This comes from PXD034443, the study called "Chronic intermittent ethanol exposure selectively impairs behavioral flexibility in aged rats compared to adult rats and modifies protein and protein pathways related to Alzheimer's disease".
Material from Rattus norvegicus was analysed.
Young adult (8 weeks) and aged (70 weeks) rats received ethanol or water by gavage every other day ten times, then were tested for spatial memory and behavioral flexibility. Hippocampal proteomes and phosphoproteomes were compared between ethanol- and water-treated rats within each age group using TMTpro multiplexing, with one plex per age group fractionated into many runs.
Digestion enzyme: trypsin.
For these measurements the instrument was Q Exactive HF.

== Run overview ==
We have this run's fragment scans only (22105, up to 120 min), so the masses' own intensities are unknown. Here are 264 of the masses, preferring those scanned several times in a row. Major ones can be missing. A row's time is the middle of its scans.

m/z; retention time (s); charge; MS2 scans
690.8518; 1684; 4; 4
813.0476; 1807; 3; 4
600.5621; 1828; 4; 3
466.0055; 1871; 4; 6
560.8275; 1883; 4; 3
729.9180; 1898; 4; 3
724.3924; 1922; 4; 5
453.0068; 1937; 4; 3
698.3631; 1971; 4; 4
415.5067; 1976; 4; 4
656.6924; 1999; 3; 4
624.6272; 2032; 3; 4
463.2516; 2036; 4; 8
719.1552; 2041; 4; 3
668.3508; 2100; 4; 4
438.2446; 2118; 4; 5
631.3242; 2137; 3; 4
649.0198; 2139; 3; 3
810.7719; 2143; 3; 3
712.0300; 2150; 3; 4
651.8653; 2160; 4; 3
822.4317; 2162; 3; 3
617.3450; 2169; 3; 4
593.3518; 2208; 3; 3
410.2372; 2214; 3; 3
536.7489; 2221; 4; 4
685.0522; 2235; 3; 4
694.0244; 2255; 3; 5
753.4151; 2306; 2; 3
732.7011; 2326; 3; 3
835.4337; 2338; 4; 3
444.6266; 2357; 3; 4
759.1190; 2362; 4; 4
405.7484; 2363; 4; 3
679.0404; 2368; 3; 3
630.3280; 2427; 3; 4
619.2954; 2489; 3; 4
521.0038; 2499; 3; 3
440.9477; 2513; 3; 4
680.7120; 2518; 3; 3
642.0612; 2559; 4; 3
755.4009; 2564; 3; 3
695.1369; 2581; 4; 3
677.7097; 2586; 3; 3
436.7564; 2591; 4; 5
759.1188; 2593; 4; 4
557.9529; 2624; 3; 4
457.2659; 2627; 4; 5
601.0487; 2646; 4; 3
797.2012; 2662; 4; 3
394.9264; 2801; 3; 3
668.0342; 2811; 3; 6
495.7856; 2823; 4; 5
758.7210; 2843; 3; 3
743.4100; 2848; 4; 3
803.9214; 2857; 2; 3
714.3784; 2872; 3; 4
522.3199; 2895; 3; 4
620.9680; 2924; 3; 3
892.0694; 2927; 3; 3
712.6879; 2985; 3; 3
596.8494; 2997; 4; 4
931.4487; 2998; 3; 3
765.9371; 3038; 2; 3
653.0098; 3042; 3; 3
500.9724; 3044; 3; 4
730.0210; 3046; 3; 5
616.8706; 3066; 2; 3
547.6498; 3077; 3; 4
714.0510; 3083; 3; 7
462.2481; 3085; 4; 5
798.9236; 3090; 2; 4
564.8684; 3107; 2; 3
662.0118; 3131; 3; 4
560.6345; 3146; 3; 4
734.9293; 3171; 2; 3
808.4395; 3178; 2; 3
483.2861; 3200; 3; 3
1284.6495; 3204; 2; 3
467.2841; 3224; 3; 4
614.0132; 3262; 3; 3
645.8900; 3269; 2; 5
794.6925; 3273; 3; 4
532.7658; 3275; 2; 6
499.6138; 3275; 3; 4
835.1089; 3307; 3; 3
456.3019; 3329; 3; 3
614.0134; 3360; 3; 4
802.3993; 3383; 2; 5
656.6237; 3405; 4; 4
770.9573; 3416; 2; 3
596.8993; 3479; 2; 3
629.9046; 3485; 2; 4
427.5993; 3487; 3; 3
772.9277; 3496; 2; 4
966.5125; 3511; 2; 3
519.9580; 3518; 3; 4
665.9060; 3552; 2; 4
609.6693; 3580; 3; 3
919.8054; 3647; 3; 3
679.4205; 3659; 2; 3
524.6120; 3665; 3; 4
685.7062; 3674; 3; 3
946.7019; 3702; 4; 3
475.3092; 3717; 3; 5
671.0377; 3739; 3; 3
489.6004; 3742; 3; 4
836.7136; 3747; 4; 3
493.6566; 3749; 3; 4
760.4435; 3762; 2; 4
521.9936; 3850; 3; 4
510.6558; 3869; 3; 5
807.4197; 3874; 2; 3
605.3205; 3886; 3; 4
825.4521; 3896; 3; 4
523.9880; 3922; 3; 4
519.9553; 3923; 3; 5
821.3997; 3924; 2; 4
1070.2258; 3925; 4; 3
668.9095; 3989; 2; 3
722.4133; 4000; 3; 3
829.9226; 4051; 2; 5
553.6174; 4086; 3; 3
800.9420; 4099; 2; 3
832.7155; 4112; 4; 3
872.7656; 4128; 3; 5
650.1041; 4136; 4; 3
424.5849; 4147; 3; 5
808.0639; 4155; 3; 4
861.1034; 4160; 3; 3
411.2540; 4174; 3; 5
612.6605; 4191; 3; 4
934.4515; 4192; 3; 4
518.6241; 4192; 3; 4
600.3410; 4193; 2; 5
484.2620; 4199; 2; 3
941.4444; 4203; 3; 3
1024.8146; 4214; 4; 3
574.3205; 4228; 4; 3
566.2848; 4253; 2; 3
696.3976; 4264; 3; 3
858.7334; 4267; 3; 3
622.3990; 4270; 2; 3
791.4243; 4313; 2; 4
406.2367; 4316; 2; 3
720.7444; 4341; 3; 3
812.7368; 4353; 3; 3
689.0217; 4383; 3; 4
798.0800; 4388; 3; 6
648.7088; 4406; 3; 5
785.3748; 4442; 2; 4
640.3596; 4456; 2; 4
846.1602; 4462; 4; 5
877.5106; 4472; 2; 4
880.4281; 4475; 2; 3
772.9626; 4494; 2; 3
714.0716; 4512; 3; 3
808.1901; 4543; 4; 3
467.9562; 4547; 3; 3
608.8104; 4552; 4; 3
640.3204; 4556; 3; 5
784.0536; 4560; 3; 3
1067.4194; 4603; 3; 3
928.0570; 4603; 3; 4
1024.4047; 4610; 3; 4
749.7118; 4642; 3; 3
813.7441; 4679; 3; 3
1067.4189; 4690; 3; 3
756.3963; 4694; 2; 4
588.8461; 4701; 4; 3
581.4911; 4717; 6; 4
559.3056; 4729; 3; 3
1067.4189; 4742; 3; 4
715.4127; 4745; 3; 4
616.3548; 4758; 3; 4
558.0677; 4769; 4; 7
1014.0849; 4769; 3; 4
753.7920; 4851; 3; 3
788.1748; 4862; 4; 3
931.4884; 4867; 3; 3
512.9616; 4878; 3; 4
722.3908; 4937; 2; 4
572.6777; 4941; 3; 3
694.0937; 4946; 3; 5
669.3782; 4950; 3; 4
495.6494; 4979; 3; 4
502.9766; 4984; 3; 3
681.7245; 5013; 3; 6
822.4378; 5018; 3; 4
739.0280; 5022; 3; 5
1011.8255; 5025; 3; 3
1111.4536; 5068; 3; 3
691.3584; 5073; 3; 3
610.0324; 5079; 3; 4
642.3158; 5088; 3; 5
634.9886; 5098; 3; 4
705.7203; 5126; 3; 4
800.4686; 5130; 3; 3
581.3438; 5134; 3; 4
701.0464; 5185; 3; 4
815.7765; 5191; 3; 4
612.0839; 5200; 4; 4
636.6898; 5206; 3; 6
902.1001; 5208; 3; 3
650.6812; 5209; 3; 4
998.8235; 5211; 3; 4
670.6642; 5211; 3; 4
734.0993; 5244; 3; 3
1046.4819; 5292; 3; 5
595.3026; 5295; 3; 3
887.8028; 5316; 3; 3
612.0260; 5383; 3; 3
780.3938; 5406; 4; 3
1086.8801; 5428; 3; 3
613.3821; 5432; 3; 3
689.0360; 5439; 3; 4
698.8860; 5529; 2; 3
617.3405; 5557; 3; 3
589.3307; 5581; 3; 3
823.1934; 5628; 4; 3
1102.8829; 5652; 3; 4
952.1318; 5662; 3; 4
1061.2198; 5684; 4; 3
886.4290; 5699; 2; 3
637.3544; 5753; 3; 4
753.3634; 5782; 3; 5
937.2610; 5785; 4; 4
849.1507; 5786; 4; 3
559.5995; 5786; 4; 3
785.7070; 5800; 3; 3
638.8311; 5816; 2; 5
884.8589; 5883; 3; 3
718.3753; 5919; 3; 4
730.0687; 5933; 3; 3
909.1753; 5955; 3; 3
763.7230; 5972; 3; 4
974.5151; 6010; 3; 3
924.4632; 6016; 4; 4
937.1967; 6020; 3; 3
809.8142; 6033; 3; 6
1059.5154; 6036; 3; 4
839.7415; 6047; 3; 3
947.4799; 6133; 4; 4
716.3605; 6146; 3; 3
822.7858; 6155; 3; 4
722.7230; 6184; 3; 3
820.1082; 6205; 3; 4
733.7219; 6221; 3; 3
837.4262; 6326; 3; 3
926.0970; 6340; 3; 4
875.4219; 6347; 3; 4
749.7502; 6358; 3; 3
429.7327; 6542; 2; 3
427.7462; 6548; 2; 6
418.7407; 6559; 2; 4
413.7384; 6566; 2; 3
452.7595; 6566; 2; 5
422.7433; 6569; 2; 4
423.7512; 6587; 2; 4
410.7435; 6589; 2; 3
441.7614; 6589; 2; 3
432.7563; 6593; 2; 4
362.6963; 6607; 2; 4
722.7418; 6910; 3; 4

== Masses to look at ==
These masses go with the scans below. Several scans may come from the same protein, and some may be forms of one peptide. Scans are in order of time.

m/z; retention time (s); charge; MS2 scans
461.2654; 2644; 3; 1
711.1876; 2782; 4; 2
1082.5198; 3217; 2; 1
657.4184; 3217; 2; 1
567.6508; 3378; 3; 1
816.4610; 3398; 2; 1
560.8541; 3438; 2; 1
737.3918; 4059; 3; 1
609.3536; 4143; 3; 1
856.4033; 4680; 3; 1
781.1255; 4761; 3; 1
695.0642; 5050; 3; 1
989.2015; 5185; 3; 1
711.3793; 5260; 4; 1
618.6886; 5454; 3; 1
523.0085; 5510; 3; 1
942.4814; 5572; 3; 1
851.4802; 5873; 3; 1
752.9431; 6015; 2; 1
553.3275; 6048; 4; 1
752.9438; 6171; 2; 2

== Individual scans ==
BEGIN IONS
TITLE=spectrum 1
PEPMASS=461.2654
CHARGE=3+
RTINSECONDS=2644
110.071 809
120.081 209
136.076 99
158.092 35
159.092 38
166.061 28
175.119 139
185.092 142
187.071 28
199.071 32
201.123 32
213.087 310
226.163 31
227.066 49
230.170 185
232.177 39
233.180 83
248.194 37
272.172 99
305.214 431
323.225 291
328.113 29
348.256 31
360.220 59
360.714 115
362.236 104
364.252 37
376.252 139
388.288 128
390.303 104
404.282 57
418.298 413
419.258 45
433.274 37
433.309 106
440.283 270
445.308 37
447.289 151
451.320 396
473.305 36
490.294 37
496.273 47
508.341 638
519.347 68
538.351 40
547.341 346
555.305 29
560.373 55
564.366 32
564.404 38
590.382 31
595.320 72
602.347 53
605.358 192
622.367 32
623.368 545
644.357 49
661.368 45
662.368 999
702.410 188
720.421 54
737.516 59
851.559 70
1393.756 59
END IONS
Sequence: [TMTpro]-LEDPDGK[TMTpro]
Conf.: 99%
Runners-up: none found
From: Transmembrane emp24 domain-containing protein 7 (Tmed7, D3ZTX0) (or a close relative)
Fragment assignments: b3 at 662.368; y2 at 508.341; y3 at 623.368; whole tag at 305.214; b1 at 418.298; y1 at 451.320; b2 at 547.341; int(DP) at 213.087; y3-H2O at 605.358; y4-H2O at 702.410; int(DP-CO) at 185.092; y4++ at 360.714; y1-H2O at 433.309; a1 at 390.303; a2 at 519.347; y4 at 720.421; b3-H2O at 644.357; y1++ at 226.163; int(DPD) at 328.113

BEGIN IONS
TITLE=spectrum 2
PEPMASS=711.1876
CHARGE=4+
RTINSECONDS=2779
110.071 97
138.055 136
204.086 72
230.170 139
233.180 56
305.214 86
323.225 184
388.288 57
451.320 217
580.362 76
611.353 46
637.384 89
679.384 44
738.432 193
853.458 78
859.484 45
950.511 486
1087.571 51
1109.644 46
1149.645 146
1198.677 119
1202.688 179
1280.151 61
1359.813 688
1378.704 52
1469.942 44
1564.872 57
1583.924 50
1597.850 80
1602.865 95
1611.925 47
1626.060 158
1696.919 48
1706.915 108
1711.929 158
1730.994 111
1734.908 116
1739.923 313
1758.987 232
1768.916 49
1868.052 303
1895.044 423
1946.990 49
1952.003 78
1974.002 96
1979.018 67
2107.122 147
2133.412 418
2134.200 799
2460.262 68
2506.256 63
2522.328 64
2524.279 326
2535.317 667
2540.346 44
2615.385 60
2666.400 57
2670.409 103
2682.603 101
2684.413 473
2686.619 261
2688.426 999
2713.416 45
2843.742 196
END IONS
Sequence: [TMTpro]-QALSSIQNAPK[TMTpro]PDK[TMTpro]K[TMTpro]
Conf.: 60%
Runners-up: [TMTpro]-LPLFGLARAK[TMTpro]EGIETGEK[TMTpro], 10%
From: Sorting nexin 25 (Snx25, A0A8I5ZS17), if the peptide is right
Fragment assignments (top candidate): y1 at 451.320; whole tag at 305.214

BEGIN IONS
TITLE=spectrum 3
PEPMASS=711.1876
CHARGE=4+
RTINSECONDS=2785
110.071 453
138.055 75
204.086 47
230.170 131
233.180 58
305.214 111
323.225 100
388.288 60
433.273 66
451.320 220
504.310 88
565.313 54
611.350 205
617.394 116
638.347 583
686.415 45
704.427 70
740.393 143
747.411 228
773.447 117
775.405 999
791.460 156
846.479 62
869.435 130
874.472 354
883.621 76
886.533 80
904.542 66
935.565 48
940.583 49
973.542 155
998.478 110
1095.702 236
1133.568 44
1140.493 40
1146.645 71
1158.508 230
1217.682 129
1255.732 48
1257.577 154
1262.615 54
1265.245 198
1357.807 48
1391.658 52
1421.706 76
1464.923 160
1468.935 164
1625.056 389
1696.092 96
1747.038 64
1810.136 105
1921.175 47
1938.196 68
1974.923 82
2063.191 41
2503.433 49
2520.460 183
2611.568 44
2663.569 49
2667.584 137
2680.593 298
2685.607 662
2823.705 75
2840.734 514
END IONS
Sequence: [TMTpro]-QALSSIQNAPK[TMTpro]PDK[TMTpro]K[TMTpro]
Conf.: 99%
Runners-up: none found
From: Sorting nexin 25 (Snx25, A0A8I5ZS17)
Fragment assignments: y6 at 1625.056; y4 at 1095.702; y1 at 451.320; b5 at 791.460; b9 at 1217.682; b5-H2O at 773.447; b3 at 617.394; whole tag at 305.214; y8 at 1810.136; y7 at 1696.092; b2 at 504.310; b6-H2O at 886.533; y2 at 883.621; b8 at 1146.645; b4 at 704.427; y9 at 1938.196; b1 at 433.273; b6 at 904.542; b11 at 1747.038; y9-NH3 at 1921.175; b4-H2O at 686.415

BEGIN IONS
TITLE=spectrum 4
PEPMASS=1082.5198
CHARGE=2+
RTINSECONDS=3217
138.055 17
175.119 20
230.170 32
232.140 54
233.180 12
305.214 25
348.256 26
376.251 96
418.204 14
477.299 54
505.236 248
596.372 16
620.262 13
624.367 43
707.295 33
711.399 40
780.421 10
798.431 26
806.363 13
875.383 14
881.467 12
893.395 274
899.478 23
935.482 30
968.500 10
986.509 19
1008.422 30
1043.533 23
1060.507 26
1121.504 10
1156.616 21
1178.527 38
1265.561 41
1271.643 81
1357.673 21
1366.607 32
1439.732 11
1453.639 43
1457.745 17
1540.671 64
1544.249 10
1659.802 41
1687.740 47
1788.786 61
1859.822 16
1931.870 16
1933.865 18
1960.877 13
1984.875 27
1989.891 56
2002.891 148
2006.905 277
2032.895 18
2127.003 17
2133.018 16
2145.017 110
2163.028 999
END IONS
Sequence: [TMTpro]-ATFSSTSGLDSVSDSGEGR
Conf.: 99%
Runners-up: none found
From: LIM domain 7 (Lmo7, A0ABK0LP56)
Fragment assignments: y9 at 893.395; y5 at 505.236; b1 at 376.251; b10 at 1271.643; y16 at 1540.671; y18 at 1788.786; b2 at 477.299; y2 at 232.140; y17 at 1687.740; b3 at 624.367; y15 at 1453.639; y13 at 1265.561; b14 at 1659.802; b4 at 711.399; y12 at 1178.527; y7 at 707.295; y14 at 1366.607; y10 at 1008.422; a1 at 348.256; b5 at 798.431; whole tag at 305.214; b6 at 899.478; b8 at 1043.533; b9 at 1156.616; y1 at 175.119; b7 at 986.509; b12 at 1457.745; a3 at 596.372; y9-H2O at 875.383; y4 at 418.204; y6 at 620.262; y8 at 806.363; b6-H2O at 881.467; b12-H2O at 1439.732; b7-H2O at 968.500; b5-H2O at 780.421; y11 at 1121.504

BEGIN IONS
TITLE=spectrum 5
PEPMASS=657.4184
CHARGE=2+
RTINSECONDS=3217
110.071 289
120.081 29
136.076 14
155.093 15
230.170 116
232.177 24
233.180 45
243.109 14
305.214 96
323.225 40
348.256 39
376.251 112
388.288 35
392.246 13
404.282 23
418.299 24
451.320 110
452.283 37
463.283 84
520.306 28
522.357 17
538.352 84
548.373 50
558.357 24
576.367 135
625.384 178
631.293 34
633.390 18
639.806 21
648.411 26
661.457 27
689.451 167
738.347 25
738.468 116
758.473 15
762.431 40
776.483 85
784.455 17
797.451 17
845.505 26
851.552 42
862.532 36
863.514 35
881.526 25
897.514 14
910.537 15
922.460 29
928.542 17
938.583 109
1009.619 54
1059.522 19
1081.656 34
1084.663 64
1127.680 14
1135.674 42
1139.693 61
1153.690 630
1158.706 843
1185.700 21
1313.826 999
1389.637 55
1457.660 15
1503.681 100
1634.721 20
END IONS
Sequence: [TMTpro]-ASLLSSK[TMTpro]
Conf.: 99%
Runners-up: none found
From: DnaJ heat shock protein family (Hsp40) member C13 (Dnajc13, A0A8I6AFJ7)
Fragment assignments: precursor at 1313.826; y3 at 625.384; b4 at 689.451; b3 at 576.367; y4 at 738.468; b1 at 376.251; y1 at 451.320; y6 at 938.583; whole tag at 305.214; b5 at 776.483; b2 at 463.283; y2 at 538.352; a3 at 548.373; y5 at 851.552; a1 at 348.256; b6 at 863.514; a4 at 661.457; precursor-H2O++ at 648.411; b6-H2O at 845.505; b3-H2O at 558.357; b5-H2O at 758.473

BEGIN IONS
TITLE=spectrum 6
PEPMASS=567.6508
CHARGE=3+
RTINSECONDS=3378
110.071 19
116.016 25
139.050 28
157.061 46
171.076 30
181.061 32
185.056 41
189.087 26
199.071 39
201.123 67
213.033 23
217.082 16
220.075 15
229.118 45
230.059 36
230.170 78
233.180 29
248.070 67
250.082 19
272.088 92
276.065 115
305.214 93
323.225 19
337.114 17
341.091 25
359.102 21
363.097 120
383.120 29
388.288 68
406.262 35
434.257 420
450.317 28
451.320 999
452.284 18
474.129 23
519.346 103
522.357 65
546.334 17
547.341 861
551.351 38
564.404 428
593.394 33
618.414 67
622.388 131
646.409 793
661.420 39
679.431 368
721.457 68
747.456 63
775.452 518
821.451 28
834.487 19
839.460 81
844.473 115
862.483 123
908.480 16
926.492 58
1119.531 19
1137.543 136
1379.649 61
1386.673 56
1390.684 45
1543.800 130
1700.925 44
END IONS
Sequence: [TMTpro]-EIVESC[Carbamidomethyl]DLK[TMTpro]
Conf.: 99%
Runners-up: none found
From: Protein transport protein Sec31A (Sec31a, Q9Z2Q1)
Fragment assignments: y1 at 451.320; b2 at 547.341; b3 at 646.409; b4 at 775.452; y2 at 564.404; b1 at 434.257; y3 at 679.431; b7 at 1137.543; b5 at 862.483; int(SC[Carbamidomethyl]D) at 363.097; int(C[Carbamidomethyl]D) at 276.065; b5-H2O at 844.473; a2 at 519.346; whole tag at 305.214; y4 at 839.460; a3 at 618.414; int(VE-CO) at 201.123; int(SC[Carbamidomethyl]) at 248.070; a4 at 747.456; y5 at 926.492; int(VE) at 229.118; int(ES-H2O) at 199.071; y3-H2O at 661.420; int(SC[Carbamidomethyl]-H2O) at 230.059; a1 at 406.262; y4-H2O at 821.451; int(ES-CO) at 189.087; a5 at 834.487; b7-H2O at 1119.531; int(ES) at 217.082; y5-H2O at 908.480; int(SC[Carbamidomethyl]-CO) at 220.075

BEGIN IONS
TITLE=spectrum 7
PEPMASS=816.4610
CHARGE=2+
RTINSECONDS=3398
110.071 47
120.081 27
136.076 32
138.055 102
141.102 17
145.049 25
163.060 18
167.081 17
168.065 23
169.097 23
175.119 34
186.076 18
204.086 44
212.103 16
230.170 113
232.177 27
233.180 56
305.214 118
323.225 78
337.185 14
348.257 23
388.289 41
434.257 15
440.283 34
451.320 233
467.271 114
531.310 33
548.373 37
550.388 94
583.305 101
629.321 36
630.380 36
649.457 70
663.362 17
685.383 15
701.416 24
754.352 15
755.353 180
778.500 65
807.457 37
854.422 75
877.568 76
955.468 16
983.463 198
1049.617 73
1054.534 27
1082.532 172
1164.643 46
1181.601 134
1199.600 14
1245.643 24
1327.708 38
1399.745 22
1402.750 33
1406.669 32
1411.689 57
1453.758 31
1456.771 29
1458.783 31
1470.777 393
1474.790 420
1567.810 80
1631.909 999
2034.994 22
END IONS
Sequence: [TMTpro]-YN[Deamidated]GDVEVVK[TMTpro]
Conf.: 99%
Runners-up: none found
From: LIM domain 7 (Lmo7, A0ABK0LP56)
Fragment assignments: precursor at 1631.909; y1 at 451.320; b6 at 983.463; b4 at 755.353; b7 at 1082.532; b8 at 1181.601; whole tag at 305.214; b2 at 583.305; y2 at 550.388; y5 at 877.568; b5 at 854.422; y7 at 1049.617; y3 at 649.457; y4 at 778.500; y8 at 1164.643; precursor-H2O++ at 807.457; a1 at 440.283; imm. Y at 136.076; a7 at 1054.534; a6 at 955.468

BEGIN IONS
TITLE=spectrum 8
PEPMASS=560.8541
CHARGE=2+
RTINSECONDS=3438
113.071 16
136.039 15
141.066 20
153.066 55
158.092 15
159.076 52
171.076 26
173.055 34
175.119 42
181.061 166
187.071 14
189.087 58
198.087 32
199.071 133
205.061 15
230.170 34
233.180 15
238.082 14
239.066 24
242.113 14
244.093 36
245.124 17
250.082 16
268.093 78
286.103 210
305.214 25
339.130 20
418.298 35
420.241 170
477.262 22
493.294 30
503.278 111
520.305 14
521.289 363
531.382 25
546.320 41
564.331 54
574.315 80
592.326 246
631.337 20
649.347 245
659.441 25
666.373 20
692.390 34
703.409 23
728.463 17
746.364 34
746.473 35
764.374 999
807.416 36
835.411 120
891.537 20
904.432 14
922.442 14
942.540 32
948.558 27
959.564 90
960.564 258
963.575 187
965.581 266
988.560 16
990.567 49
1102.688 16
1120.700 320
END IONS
Sequence: [TMTpro]-LLQSISR
Conf.: 60%
Runners-up: [TMTpro]-LLQSLSR, 25%
From: RAS protein activator like 1 (Rasal1, D3ZHY9)
Fragment assignments (top candidate): precursor at 1120.700; y1 at 175.119; b1 at 418.298; b4 at 746.473; whole tag at 305.214; b2 at 531.382; b3 at 659.441; y6 at 703.409; b4-H2O at 728.463; y2-NH3 at 245.124; y1-NH3 at 158.092

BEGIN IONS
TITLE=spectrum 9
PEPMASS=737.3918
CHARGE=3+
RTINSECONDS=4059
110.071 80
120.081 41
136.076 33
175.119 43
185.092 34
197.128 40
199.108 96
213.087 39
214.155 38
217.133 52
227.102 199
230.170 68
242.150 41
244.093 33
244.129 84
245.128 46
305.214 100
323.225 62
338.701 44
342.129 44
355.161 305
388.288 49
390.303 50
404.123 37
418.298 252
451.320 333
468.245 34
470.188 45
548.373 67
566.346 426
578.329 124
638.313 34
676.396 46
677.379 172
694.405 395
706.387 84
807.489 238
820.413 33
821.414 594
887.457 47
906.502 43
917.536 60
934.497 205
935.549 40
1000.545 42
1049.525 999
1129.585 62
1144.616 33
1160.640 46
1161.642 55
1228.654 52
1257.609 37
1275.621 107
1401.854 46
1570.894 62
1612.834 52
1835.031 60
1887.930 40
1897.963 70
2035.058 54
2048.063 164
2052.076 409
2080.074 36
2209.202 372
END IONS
Sequence: [TMTpro]-IC[Carbamidomethyl]QDIDPEQLQDK[TMTpro]
Conf.: 99%
Runners-up: none found
From: Importin subunit beta-1 (Kpnb1, P52296)
Fragment assignments: b6 at 1049.525; b4 at 821.414; y2 at 566.346; y3 at 694.405; y1 at 451.320; int(PEQ) at 355.161; b1 at 418.298; y4 at 807.489; b5 at 934.497; int(PE) at 227.102; y3-NH3 at 677.379; b2 at 578.329; b8 at 1275.621; whole tag at 305.214; int(PE-CO) at 199.108; b3 at 706.387; y5-H2O at 917.536; y7 at 1161.642; a1 at 390.303; y3-H2O at 676.396; int(DPEQ) at 470.188; y3-H2O++ at 338.701; int(DPE) at 342.129; a5 at 906.502; int(QL) at 242.150; y5 at 935.549; int(DP) at 213.087; int(QL-CO) at 214.155; int(C[Carbamidomethyl]QD) at 404.123; b8-H2O at 1257.609; int(DP-CO) at 185.092; int(PEQL) at 468.245; int(QD) at 244.093; y7-NH3 at 1144.616

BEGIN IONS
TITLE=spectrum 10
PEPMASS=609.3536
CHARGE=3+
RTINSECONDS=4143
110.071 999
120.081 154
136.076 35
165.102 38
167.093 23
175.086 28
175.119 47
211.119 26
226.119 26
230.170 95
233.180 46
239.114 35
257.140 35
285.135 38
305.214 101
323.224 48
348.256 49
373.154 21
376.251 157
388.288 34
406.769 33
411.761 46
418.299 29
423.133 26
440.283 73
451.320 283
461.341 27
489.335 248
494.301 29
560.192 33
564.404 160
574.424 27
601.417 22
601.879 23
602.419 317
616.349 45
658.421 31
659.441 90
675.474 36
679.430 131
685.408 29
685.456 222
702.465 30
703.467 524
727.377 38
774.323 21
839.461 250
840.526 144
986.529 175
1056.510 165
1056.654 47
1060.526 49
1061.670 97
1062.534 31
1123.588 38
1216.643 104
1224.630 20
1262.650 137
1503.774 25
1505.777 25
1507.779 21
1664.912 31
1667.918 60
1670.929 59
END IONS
Sequence: [TMTpro]-ALLTHFC[Carbamidomethyl]DLK[TMTpro]
Conf.: 99%
Runners-up: none found
From: Sorting nexin 25 (Snx25, A0A8I5ZS17)
Fragment assignments: imm. H at 110.071; b4 at 703.467; b3 at 602.419; y1 at 451.320; y4 at 839.461; b2 at 489.335; b4-H2O at 685.456; y5 at 986.529; y2 at 564.404; b1 at 376.251; imm. F at 120.081; b5 at 840.526; b8 at 1262.650; y3 at 679.430; whole tag at 305.214; a1 at 348.256; b5-H2O++ at 411.761; y6 at 1123.588; int(HF) at 285.135; a4 at 675.474; int(HF-CO) at 257.140; int(TH) at 239.114; int(HFC[Carbamidomethyl]D) at 560.192; b6++ at 494.301; a2 at 461.341; a3 at 574.424; int(FC[Carbamidomethyl]D) at 423.133; int(TH-CO) at 211.119; y7 at 1224.630

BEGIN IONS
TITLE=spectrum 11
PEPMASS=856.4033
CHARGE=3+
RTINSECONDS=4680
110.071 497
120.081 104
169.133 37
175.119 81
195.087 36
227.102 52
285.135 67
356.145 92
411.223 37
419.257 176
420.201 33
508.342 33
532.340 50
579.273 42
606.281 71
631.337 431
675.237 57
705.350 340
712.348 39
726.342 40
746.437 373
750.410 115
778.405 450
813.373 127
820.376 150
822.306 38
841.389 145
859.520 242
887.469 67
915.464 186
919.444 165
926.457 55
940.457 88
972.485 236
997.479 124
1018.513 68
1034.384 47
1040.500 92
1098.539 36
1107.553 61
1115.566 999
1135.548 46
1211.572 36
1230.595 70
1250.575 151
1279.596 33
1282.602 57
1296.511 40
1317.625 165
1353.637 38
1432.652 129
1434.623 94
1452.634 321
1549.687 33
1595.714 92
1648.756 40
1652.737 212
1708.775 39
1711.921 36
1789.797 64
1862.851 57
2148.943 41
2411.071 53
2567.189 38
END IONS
Sequence: [TMTpro]-NPDFHGYDSDPVVDVWNMR
Conf.: 99%
Runners-up: none found
From: NADH dehydrogenase [ubiquinone] 1 beta subcomplex subunit 11, mitochondrial (Ndufb11, A6JZT7)
Fragment assignments: y9 at 1115.566; imm. H at 110.071; b4 at 778.405; b3 at 631.337; y5 at 705.350; b10 at 1452.634; b6 at 972.485; y14 at 1652.737; b5 at 915.464; b1 at 419.257; y11 at 1317.625; y7 at 919.444; b8 at 1250.575; y6 at 820.376; y12 at 1432.652; a4 at 750.410; imm. F at 120.081; b10-H2O at 1434.623; y13 at 1595.714; y1 at 175.119; y4 at 606.281; y10 at 1230.595; y8 at 1018.513; int(FH) at 285.135; a5 at 887.469; y15 at 1789.797; a7 at 1107.553; b14 at 1862.851; b7 at 1135.548; y18 at 2148.943; b12 at 1648.756; precursor at 2567.189; int(DPVV) at 411.223; y9-NH3 at 1098.539; int(HG) at 195.087; y3 at 420.201; b11 at 1549.687
Probable co-eluting peptide: [TMTpro]-INVDIPEEANQNLSFSSTER (3+, m/z 856.44): b2 at 532.340; y5 at 579.273; y6 at 726.342; b4 at 746.437; y7 at 813.373; b5 at 859.520; y8 at 926.457; y9 at 1040.500; y11 at 1282.602; y12 at 1353.637; y15 at 1708.775

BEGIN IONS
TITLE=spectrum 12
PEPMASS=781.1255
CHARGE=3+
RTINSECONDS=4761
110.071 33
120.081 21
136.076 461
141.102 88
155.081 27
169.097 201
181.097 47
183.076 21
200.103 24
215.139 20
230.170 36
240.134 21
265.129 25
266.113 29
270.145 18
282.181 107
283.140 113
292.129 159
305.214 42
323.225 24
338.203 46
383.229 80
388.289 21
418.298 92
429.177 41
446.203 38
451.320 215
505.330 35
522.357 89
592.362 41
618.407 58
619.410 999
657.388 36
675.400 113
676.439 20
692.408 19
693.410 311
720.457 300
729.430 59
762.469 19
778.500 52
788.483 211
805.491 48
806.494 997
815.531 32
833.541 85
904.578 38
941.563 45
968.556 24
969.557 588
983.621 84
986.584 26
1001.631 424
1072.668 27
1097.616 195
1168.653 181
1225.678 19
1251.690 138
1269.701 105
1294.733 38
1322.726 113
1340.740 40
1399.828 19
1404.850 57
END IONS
Sequence: [TMTpro]-ISSTLYQATAPALTPAK[TMTpro]
Conf.: 99%
Runners-up: none found
From: Dolichyl-diphosphooligosaccharide--protein glycosyltransferase subunit KCP2 (Krtcap2, B2RZC9)
Fragment assignments: y3 at 619.410; b5 at 806.494; b6 at 969.557; imm. Y at 136.076; y7 at 1001.631; b4 at 693.410; y4 at 720.457; y1 at 451.320; b5-H2O at 788.483; int(AP) at 169.097; b7 at 1097.616; b8 at 1168.653; int(YQ) at 292.129; b9-H2O at 1251.690; b4-H2O at 675.400; b10-H2O at 1322.726; int(PAL) at 282.181; b9 at 1269.701; b1 at 418.298; y2 at 522.357; int(AP-CO) at 141.102; y5 at 833.541; y7-H2O at 983.621; int(PALT) at 383.229; a5 at 778.500; a6 at 941.563; whole tag at 305.214; b3 at 592.362; b10 at 1340.740; y6 at 904.578; b2 at 505.330; y5-H2O at 815.531; y8 at 1072.668; int(QA) at 200.103; int(APA) at 240.134; int(TL) at 215.139; int(TAP) at 270.145

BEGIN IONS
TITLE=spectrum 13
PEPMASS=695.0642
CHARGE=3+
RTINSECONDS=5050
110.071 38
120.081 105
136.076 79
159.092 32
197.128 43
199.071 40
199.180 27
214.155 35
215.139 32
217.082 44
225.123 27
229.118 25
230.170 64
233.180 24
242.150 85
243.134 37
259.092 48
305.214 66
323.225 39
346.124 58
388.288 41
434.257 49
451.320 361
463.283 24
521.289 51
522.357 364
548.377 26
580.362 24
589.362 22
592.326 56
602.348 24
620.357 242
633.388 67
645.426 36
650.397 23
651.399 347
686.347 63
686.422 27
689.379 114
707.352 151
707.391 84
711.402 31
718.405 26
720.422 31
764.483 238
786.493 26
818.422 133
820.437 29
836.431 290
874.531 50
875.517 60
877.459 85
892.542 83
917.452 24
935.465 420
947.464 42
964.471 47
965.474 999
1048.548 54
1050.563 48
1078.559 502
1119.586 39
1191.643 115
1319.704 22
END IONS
Sequence: [TMTpro]-ESVSEELLQLEAK[TMTpro]
Conf.: 99%
Runners-up: none found
From: Exostosin-like 3 (Extl3, F7F308)
Fragment assignments: b6 at 965.474; b7 at 1078.559; y2 at 522.357; y1 at 451.320; y3 at 651.399; b5 at 836.431; b3 at 620.357; y4 at 764.483; b5-H2O at 818.422; b8 at 1191.643; int(LQ) at 242.150; b4 at 707.391; y5 at 892.542; y3-H2O at 633.388; whole tag at 305.214; y5-NH3 at 875.517; int(SEE) at 346.124; b2 at 521.289; y5-H2O at 874.531; b1 at 434.257; int(EE) at 259.092; a7 at 1050.563; int(SE) at 217.082; b6-H2O at 947.464; int(SE-H2O) at 199.071; int(EL) at 243.134; int(LQ-CO) at 214.155; int(EL-CO) at 215.139; int(EL-H2O) at 225.123; b3-H2O at 602.348; b9 at 1319.704

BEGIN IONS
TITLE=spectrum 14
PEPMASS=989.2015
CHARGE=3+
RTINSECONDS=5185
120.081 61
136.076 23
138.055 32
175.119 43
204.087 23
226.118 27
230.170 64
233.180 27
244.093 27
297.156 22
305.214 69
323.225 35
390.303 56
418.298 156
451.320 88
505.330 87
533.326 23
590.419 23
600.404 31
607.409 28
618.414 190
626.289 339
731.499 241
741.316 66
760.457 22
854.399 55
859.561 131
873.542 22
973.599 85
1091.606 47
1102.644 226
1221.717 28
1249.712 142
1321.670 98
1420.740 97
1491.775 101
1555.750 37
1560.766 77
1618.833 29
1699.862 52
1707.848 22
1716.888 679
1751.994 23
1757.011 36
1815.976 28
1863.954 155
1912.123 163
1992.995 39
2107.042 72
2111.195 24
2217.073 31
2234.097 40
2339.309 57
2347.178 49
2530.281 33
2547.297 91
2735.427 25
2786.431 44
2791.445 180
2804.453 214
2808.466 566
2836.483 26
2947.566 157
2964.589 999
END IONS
Sequence: not identified

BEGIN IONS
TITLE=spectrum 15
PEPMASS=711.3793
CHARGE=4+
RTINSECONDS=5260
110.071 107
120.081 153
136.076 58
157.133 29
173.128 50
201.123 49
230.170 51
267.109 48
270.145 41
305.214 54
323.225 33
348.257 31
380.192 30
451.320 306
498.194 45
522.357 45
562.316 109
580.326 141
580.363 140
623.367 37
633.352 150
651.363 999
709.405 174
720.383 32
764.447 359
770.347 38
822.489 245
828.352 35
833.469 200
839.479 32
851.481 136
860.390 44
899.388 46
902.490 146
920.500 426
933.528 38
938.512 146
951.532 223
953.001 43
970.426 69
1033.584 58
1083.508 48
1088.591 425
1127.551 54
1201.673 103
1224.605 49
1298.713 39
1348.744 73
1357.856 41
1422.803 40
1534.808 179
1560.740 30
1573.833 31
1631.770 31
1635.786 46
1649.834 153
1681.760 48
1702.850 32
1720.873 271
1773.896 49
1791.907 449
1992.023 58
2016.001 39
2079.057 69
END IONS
Sequence: [TMTpro]-SSTAISSIAADGEFLHELEEK[TMTpro]
Conf.: 99%
Runners-up: none found
From: Nuclear pore complex protein Nup155 (Nup155, P37199)
Fragment assignments: b4 at 651.363; y13 at 1791.907; b7-H2O at 920.500; y6 at 1088.591; b5 at 764.447; y1 at 451.320; y12 at 1720.873; y4 at 822.489; y5 at 951.532; b6-H2O at 833.469; y10 at 1534.808; y3 at 709.405; imm. F at 120.081; y11 at 1649.834; b4-H2O at 633.352; b7 at 938.512; b3 at 580.326; y2 at 580.363; b6 at 851.481; b3-H2O at 562.316; imm. H at 110.071; y7 at 1201.673; y8 at 1348.744; y16 at 2079.057; b8-H2O at 1033.584; y15 at 1992.023; whole tag at 305.214; int(IS-CO) at 173.128; int(IS) at 201.123; y13-H2O at 1773.896; int(HE) at 267.109; y14++ at 953.001; y5-H2O at 933.528; a4 at 623.367; y12-H2O at 1702.850; int(LHE) at 380.192

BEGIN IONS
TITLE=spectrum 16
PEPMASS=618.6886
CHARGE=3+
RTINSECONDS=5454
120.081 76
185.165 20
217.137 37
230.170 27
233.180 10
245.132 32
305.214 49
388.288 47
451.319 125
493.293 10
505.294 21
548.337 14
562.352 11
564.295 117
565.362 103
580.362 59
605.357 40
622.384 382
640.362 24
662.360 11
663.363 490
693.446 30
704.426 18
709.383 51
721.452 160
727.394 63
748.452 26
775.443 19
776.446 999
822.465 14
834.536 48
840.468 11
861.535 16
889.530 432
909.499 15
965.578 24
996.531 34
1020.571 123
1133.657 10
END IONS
Sequence: [TMTpro]-TSFSLSSFLEK[TMTpro]
Conf.: 90%
Runners-up: none found
From: Sorting nexin 25 (Snx25, A0A8I5ZS17)
Fragment assignments: y1 at 451.319; imm. F at 120.081; b4 at 727.394; y2 at 580.362; b4-H2O at 709.383; whole tag at 305.214; b7-H2O at 996.531; y3 at 693.446; b3 at 640.362; b6-H2O at 909.499; b5-H2O at 822.465; y2-H2O at 562.352; b2 at 493.293
Probable co-eluting peptide: [TMTpro]-GSDVIIMLVGNK[TMTpro] (3+, m/z 618.71): b3 at 564.295; y2 at 565.362; y3 at 622.384; b4 at 663.363; y4 at 721.452; b5 at 776.446; y5 at 834.536; b6 at 889.530; y6 at 965.578; b7 at 1020.571; b8 at 1133.657

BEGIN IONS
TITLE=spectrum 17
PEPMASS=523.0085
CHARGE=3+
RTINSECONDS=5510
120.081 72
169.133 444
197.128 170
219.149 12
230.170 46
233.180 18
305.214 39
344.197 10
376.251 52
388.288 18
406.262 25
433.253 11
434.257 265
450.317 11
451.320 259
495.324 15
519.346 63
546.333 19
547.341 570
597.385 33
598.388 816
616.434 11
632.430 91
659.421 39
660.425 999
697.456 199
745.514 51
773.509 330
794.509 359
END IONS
Sequence: [TMTpro]-EILIPVFK[TMTpro]
Conf.: 99%
Runners-up: none found
From: ATP-citrate synthase (Acly, P16638)
Fragment assignments: b3 at 660.425; y2 at 598.388; b2 at 547.341; int(PV-CO) at 169.133; y4 at 794.509; b4 at 773.509; b1 at 434.257; y1 at 451.320; y3 at 697.456; int(PV) at 197.128; a3 at 632.430; imm. F at 120.081; a2 at 519.346; a4 at 745.514; whole tag at 305.214; a1 at 406.262; int(PVF) at 344.197

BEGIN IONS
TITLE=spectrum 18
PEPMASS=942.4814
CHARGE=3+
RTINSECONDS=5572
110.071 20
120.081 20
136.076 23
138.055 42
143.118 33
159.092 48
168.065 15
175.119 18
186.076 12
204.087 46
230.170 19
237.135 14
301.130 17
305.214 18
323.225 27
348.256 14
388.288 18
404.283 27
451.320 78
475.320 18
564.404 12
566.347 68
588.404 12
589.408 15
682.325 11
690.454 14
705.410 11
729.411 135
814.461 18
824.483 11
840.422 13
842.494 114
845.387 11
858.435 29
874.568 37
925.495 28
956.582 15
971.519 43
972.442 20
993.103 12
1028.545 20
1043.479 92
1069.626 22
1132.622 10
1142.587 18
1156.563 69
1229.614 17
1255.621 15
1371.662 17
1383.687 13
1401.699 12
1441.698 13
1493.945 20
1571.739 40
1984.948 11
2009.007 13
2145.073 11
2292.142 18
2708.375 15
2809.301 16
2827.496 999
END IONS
Sequence: VHTVEDYQAIVDAEWNILYDK[TMTpro]
Conf.: 99%
Runners-up: none found
From: T-complex protein 1 subunit eta (Cct7, A0A8I6AR12)
Fragment assignments: y3 at 729.411; y4 at 842.494; b9 at 1043.479; y1 at 451.320; b10 at 1156.563; y2 at 566.347; imm. W at 159.092; imm. Y at 136.076; y6 at 1069.626; imm. H at 110.071; b8 at 972.442; whole tag at 305.214; b11 at 1255.621; b2 at 237.135; b13 at 1441.698; y4-H2O at 824.483

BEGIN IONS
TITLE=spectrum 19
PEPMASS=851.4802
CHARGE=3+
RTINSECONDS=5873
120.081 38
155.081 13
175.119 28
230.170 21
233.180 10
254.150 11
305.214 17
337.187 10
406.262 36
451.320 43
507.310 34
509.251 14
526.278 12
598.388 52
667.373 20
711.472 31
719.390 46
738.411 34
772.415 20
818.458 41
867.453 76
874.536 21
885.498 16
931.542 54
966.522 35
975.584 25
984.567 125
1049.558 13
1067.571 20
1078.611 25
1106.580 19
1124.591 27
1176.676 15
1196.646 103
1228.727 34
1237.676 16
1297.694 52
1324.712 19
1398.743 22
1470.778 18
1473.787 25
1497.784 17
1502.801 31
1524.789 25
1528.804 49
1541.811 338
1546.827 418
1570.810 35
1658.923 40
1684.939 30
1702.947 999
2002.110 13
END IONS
Sequence: [TMTpro]-NTFAEVTGLSPGVTYLFK[TMTpro]
Conf.: 98%
Runners-up: none found
From: Fibronectin (Fn1, P04937)
Fragment assignments: b5 at 867.453; y2 at 598.388; y1 at 451.320; imm. F at 120.081; b6 at 966.522; y8 at 1228.727; b4 at 738.411; y3 at 711.472; b8 at 1124.591; y5 at 975.584; y4 at 874.536; b7 at 1067.571; b3 at 667.373; b10 at 1324.712; b8-H2O at 1106.580; whole tag at 305.214; b9 at 1237.676; b7-H2O at 1049.558

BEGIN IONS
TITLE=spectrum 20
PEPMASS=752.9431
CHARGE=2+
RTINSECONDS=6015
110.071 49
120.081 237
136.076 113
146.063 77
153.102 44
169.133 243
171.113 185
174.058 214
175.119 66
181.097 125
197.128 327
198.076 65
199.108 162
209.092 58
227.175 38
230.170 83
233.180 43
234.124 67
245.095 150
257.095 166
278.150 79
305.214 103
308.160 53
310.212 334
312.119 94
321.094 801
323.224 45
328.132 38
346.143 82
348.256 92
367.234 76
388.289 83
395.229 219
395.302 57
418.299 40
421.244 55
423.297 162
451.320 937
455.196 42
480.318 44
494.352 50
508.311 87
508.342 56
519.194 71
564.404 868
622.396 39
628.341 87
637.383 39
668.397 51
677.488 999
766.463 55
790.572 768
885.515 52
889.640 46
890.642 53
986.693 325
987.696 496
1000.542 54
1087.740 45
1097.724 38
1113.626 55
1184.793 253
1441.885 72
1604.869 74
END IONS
Sequence: [Acetyl]-MM[Oxidation]PTPVILLK[TMTpro]
Conf.: 95%
Runners-up: none found
From: T-complex protein 1 subunit eta (Cct7, A0A8I6AR12)
Fragment assignments: y3 at 677.488; y1 at 451.320; y2 at 564.404; b2 at 321.094; y4 at 790.572; int(PVI) at 310.212; int(PV) at 197.128; y6 at 986.693; y8 at 1184.793; int(PV-CO) at 169.133; int(PTPV) at 395.229; b1 at 174.058; int(PT-CO) at 171.113; b2-CH4SO at 257.095; int(PVIL) at 423.297; int(PT) at 199.108; int(M[Oxidation]P) at 245.095; int(PT-H2O) at 181.097; whole tag at 305.214; int(PTPVI) at 508.311; int(M[Oxidation]PT) at 346.143; a1 at 146.063; b4 at 519.194; y5 at 889.640; y7 at 1087.740; b4-CH4SO at 455.196; int(IL) at 227.175; int(M[Oxidation]PT-H2O) at 328.132

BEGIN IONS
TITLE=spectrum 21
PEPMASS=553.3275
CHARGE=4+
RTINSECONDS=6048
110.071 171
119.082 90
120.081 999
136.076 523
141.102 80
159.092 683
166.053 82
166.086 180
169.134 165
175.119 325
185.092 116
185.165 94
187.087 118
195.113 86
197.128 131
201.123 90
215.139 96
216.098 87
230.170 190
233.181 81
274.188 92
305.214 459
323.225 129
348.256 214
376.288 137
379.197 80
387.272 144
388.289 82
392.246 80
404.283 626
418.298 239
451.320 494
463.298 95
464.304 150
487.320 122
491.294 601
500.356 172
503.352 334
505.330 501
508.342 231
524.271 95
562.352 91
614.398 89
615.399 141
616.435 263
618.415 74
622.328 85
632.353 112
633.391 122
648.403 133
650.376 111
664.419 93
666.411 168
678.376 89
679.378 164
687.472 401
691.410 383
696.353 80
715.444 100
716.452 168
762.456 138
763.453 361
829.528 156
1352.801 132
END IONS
Sequence: [TMTpro]-VTWAPPPSIELTNLLVR
Conf.: 99%
Runners-up: none found
From: Fibronectin (Fn1, P04937)
Fragment assignments: imm. W at 159.092; b1 at 404.283; b2 at 505.330; whole tag at 305.214; b3 at 691.410; y1 at 175.119; y4 at 500.356; y3 at 387.272; a1 at 376.288; b2-H2O at 487.320; y6 at 715.444; int(PPSIE) at 524.271; y2 at 274.188; y5 at 614.398; int(PPPS) at 379.197

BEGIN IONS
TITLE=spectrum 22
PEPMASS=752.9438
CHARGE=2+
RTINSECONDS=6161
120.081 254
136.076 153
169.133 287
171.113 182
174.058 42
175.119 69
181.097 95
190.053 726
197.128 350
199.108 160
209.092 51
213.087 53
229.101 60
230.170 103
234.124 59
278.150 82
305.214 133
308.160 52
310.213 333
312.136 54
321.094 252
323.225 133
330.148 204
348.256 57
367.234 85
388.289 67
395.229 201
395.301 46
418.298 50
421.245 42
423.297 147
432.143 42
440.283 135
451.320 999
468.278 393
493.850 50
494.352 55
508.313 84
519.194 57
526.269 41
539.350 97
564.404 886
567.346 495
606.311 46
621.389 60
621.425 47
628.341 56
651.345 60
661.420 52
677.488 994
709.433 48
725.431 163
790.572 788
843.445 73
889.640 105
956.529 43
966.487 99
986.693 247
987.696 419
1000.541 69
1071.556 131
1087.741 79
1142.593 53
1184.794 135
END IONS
Same precursor as scan 20, but 2 min later. A modification may sit on another residue here, which would move the fragments between the two sites. Shared peaks include scan 20's y1, y2, y3, y4, y5, y6, y7 and y8.
Sequence: [Acetyl]-M[Oxidation]MPTPVILLK[TMTpro]
Conf.: 85%
Runners-up: [Acetyl]-MM[Oxidation]PTPVILLK[TMTpro], 15%
From: T-complex protein 1 subunit eta (Cct7, A0A8I6AR12)
Fragment assignments (top candidate): y1 at 451.320; y3 at 677.488; y2 at 564.404; y4 at 790.572; b1 at 190.053; int(PV) at 197.128; int(PVI) at 310.213; int(PV-CO) at 169.133; b2 at 321.094; y6 at 986.693; int(MPT) at 330.148; int(PTPV) at 395.229; int(PT-CO) at 171.113; int(PT) at 199.108; int(PVIL) at 423.297; y8 at 1184.794; whole tag at 305.214; y5 at 889.640; int(PT-H2O) at 181.097; int(PTPVI) at 508.313; y7 at 1087.741; int(MP) at 229.101; b4 at 519.194; y6++ isotope at 494.352; int(MPT-H2O) at 312.136; y6++ at 493.850

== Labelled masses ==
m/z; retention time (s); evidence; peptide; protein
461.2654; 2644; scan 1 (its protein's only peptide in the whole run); [TMTpro]-LEDPDGK[TMTpro]; Tmed7 (or a close relative) (rests on one peptide)
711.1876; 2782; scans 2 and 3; [TMTpro]-QALSSIQNAPK[TMTpro]PDK[TMTpro]K[TMTpro]; Snx25
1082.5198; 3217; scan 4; [TMTpro]-ATFSSTSGLDSVSDSGEGR; Lmo7
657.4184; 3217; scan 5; [TMTpro]-ASLLSSK[TMTpro]; Dnajc13
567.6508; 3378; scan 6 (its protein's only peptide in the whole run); [TMTpro]-EIVESC[Carbamidomethyl]DLK[TMTpro]; Sec31a (rests on one peptide)
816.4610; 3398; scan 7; [TMTpro]-YN[Deamidated]GDVEVVK[TMTpro]; Lmo7
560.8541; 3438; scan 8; [TMTpro]-LLQSISR (I or L uncertain); Rasal1
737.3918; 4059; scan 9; [TMTpro]-IC[Carbamidomethyl]QDIDPEQLQDK[TMTpro]; Kpnb1
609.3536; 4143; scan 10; [TMTpro]-ALLTHFC[Carbamidomethyl]DLK[TMTpro]; Snx25
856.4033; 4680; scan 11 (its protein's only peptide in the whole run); [TMTpro]-NPDFHGYDSDPVVDVWNMR; Ndufb11 (rests on one peptide)
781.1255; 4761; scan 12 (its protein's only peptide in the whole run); [TMTpro]-ISSTLYQATAPALTPAK[TMTpro]; Krtcap2 (rests on one peptide)
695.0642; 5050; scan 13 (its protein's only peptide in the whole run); [TMTpro]-ESVSEELLQLEAK[TMTpro]; Extl3 (rests on one peptide)
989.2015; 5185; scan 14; unknown; -
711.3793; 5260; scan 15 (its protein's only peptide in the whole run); [TMTpro]-SSTAISSIAADGEFLHELEEK[TMTpro]; Nup155 (rests on one peptide)
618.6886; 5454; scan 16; [TMTpro]-TSFSLSSFLEK[TMTpro]; Snx25
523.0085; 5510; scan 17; [TMTpro]-EILIPVFK[TMTpro]; Acly
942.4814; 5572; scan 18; VHTVEDYQAIVDAEWNILYDK[TMTpro]; Cct7
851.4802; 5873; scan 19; [TMTpro]-NTFAEVTGLSPGVTYLFK[TMTpro]; Fn1
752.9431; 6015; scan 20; [Acetyl]-MM[Oxidation]PTPVILLK[TMTpro]; Cct7
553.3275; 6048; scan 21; [TMTpro]-VTWAPPPSIELTNLLVR; Fn1
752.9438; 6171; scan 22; [Acetyl]-M[Oxidation]MPTPVILLK[TMTpro] (site uncertain); Cct7

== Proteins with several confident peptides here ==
- Scans 3, 10 and 16: 3 peptides of Sorting nexin 25 (Snx25, A0A8I5ZS17). These scans cover residues 212-221, 606-620 and 784-794 of its 986 residues. Scan 2 may belong here too.
- Scans 4 and 7: 2 peptides of LIM domain 7 (Lmo7, A0ABK0LP56). These scans cover residues 966-974 and 1033-1051 of its 1729 residues.
- Scans 18, 20 and 22: 2 peptides of T-complex protein 1 subunit eta (Cct7, A0A8I6AR12). These scans cover residues 1-10 and 257-277 of its 544 residues.
- Scans 19 and 21: 2 peptides of Fibronectin (Fn1, P04937). These scans cover residues 958-975 and 1375-1391 of its 2477 residues.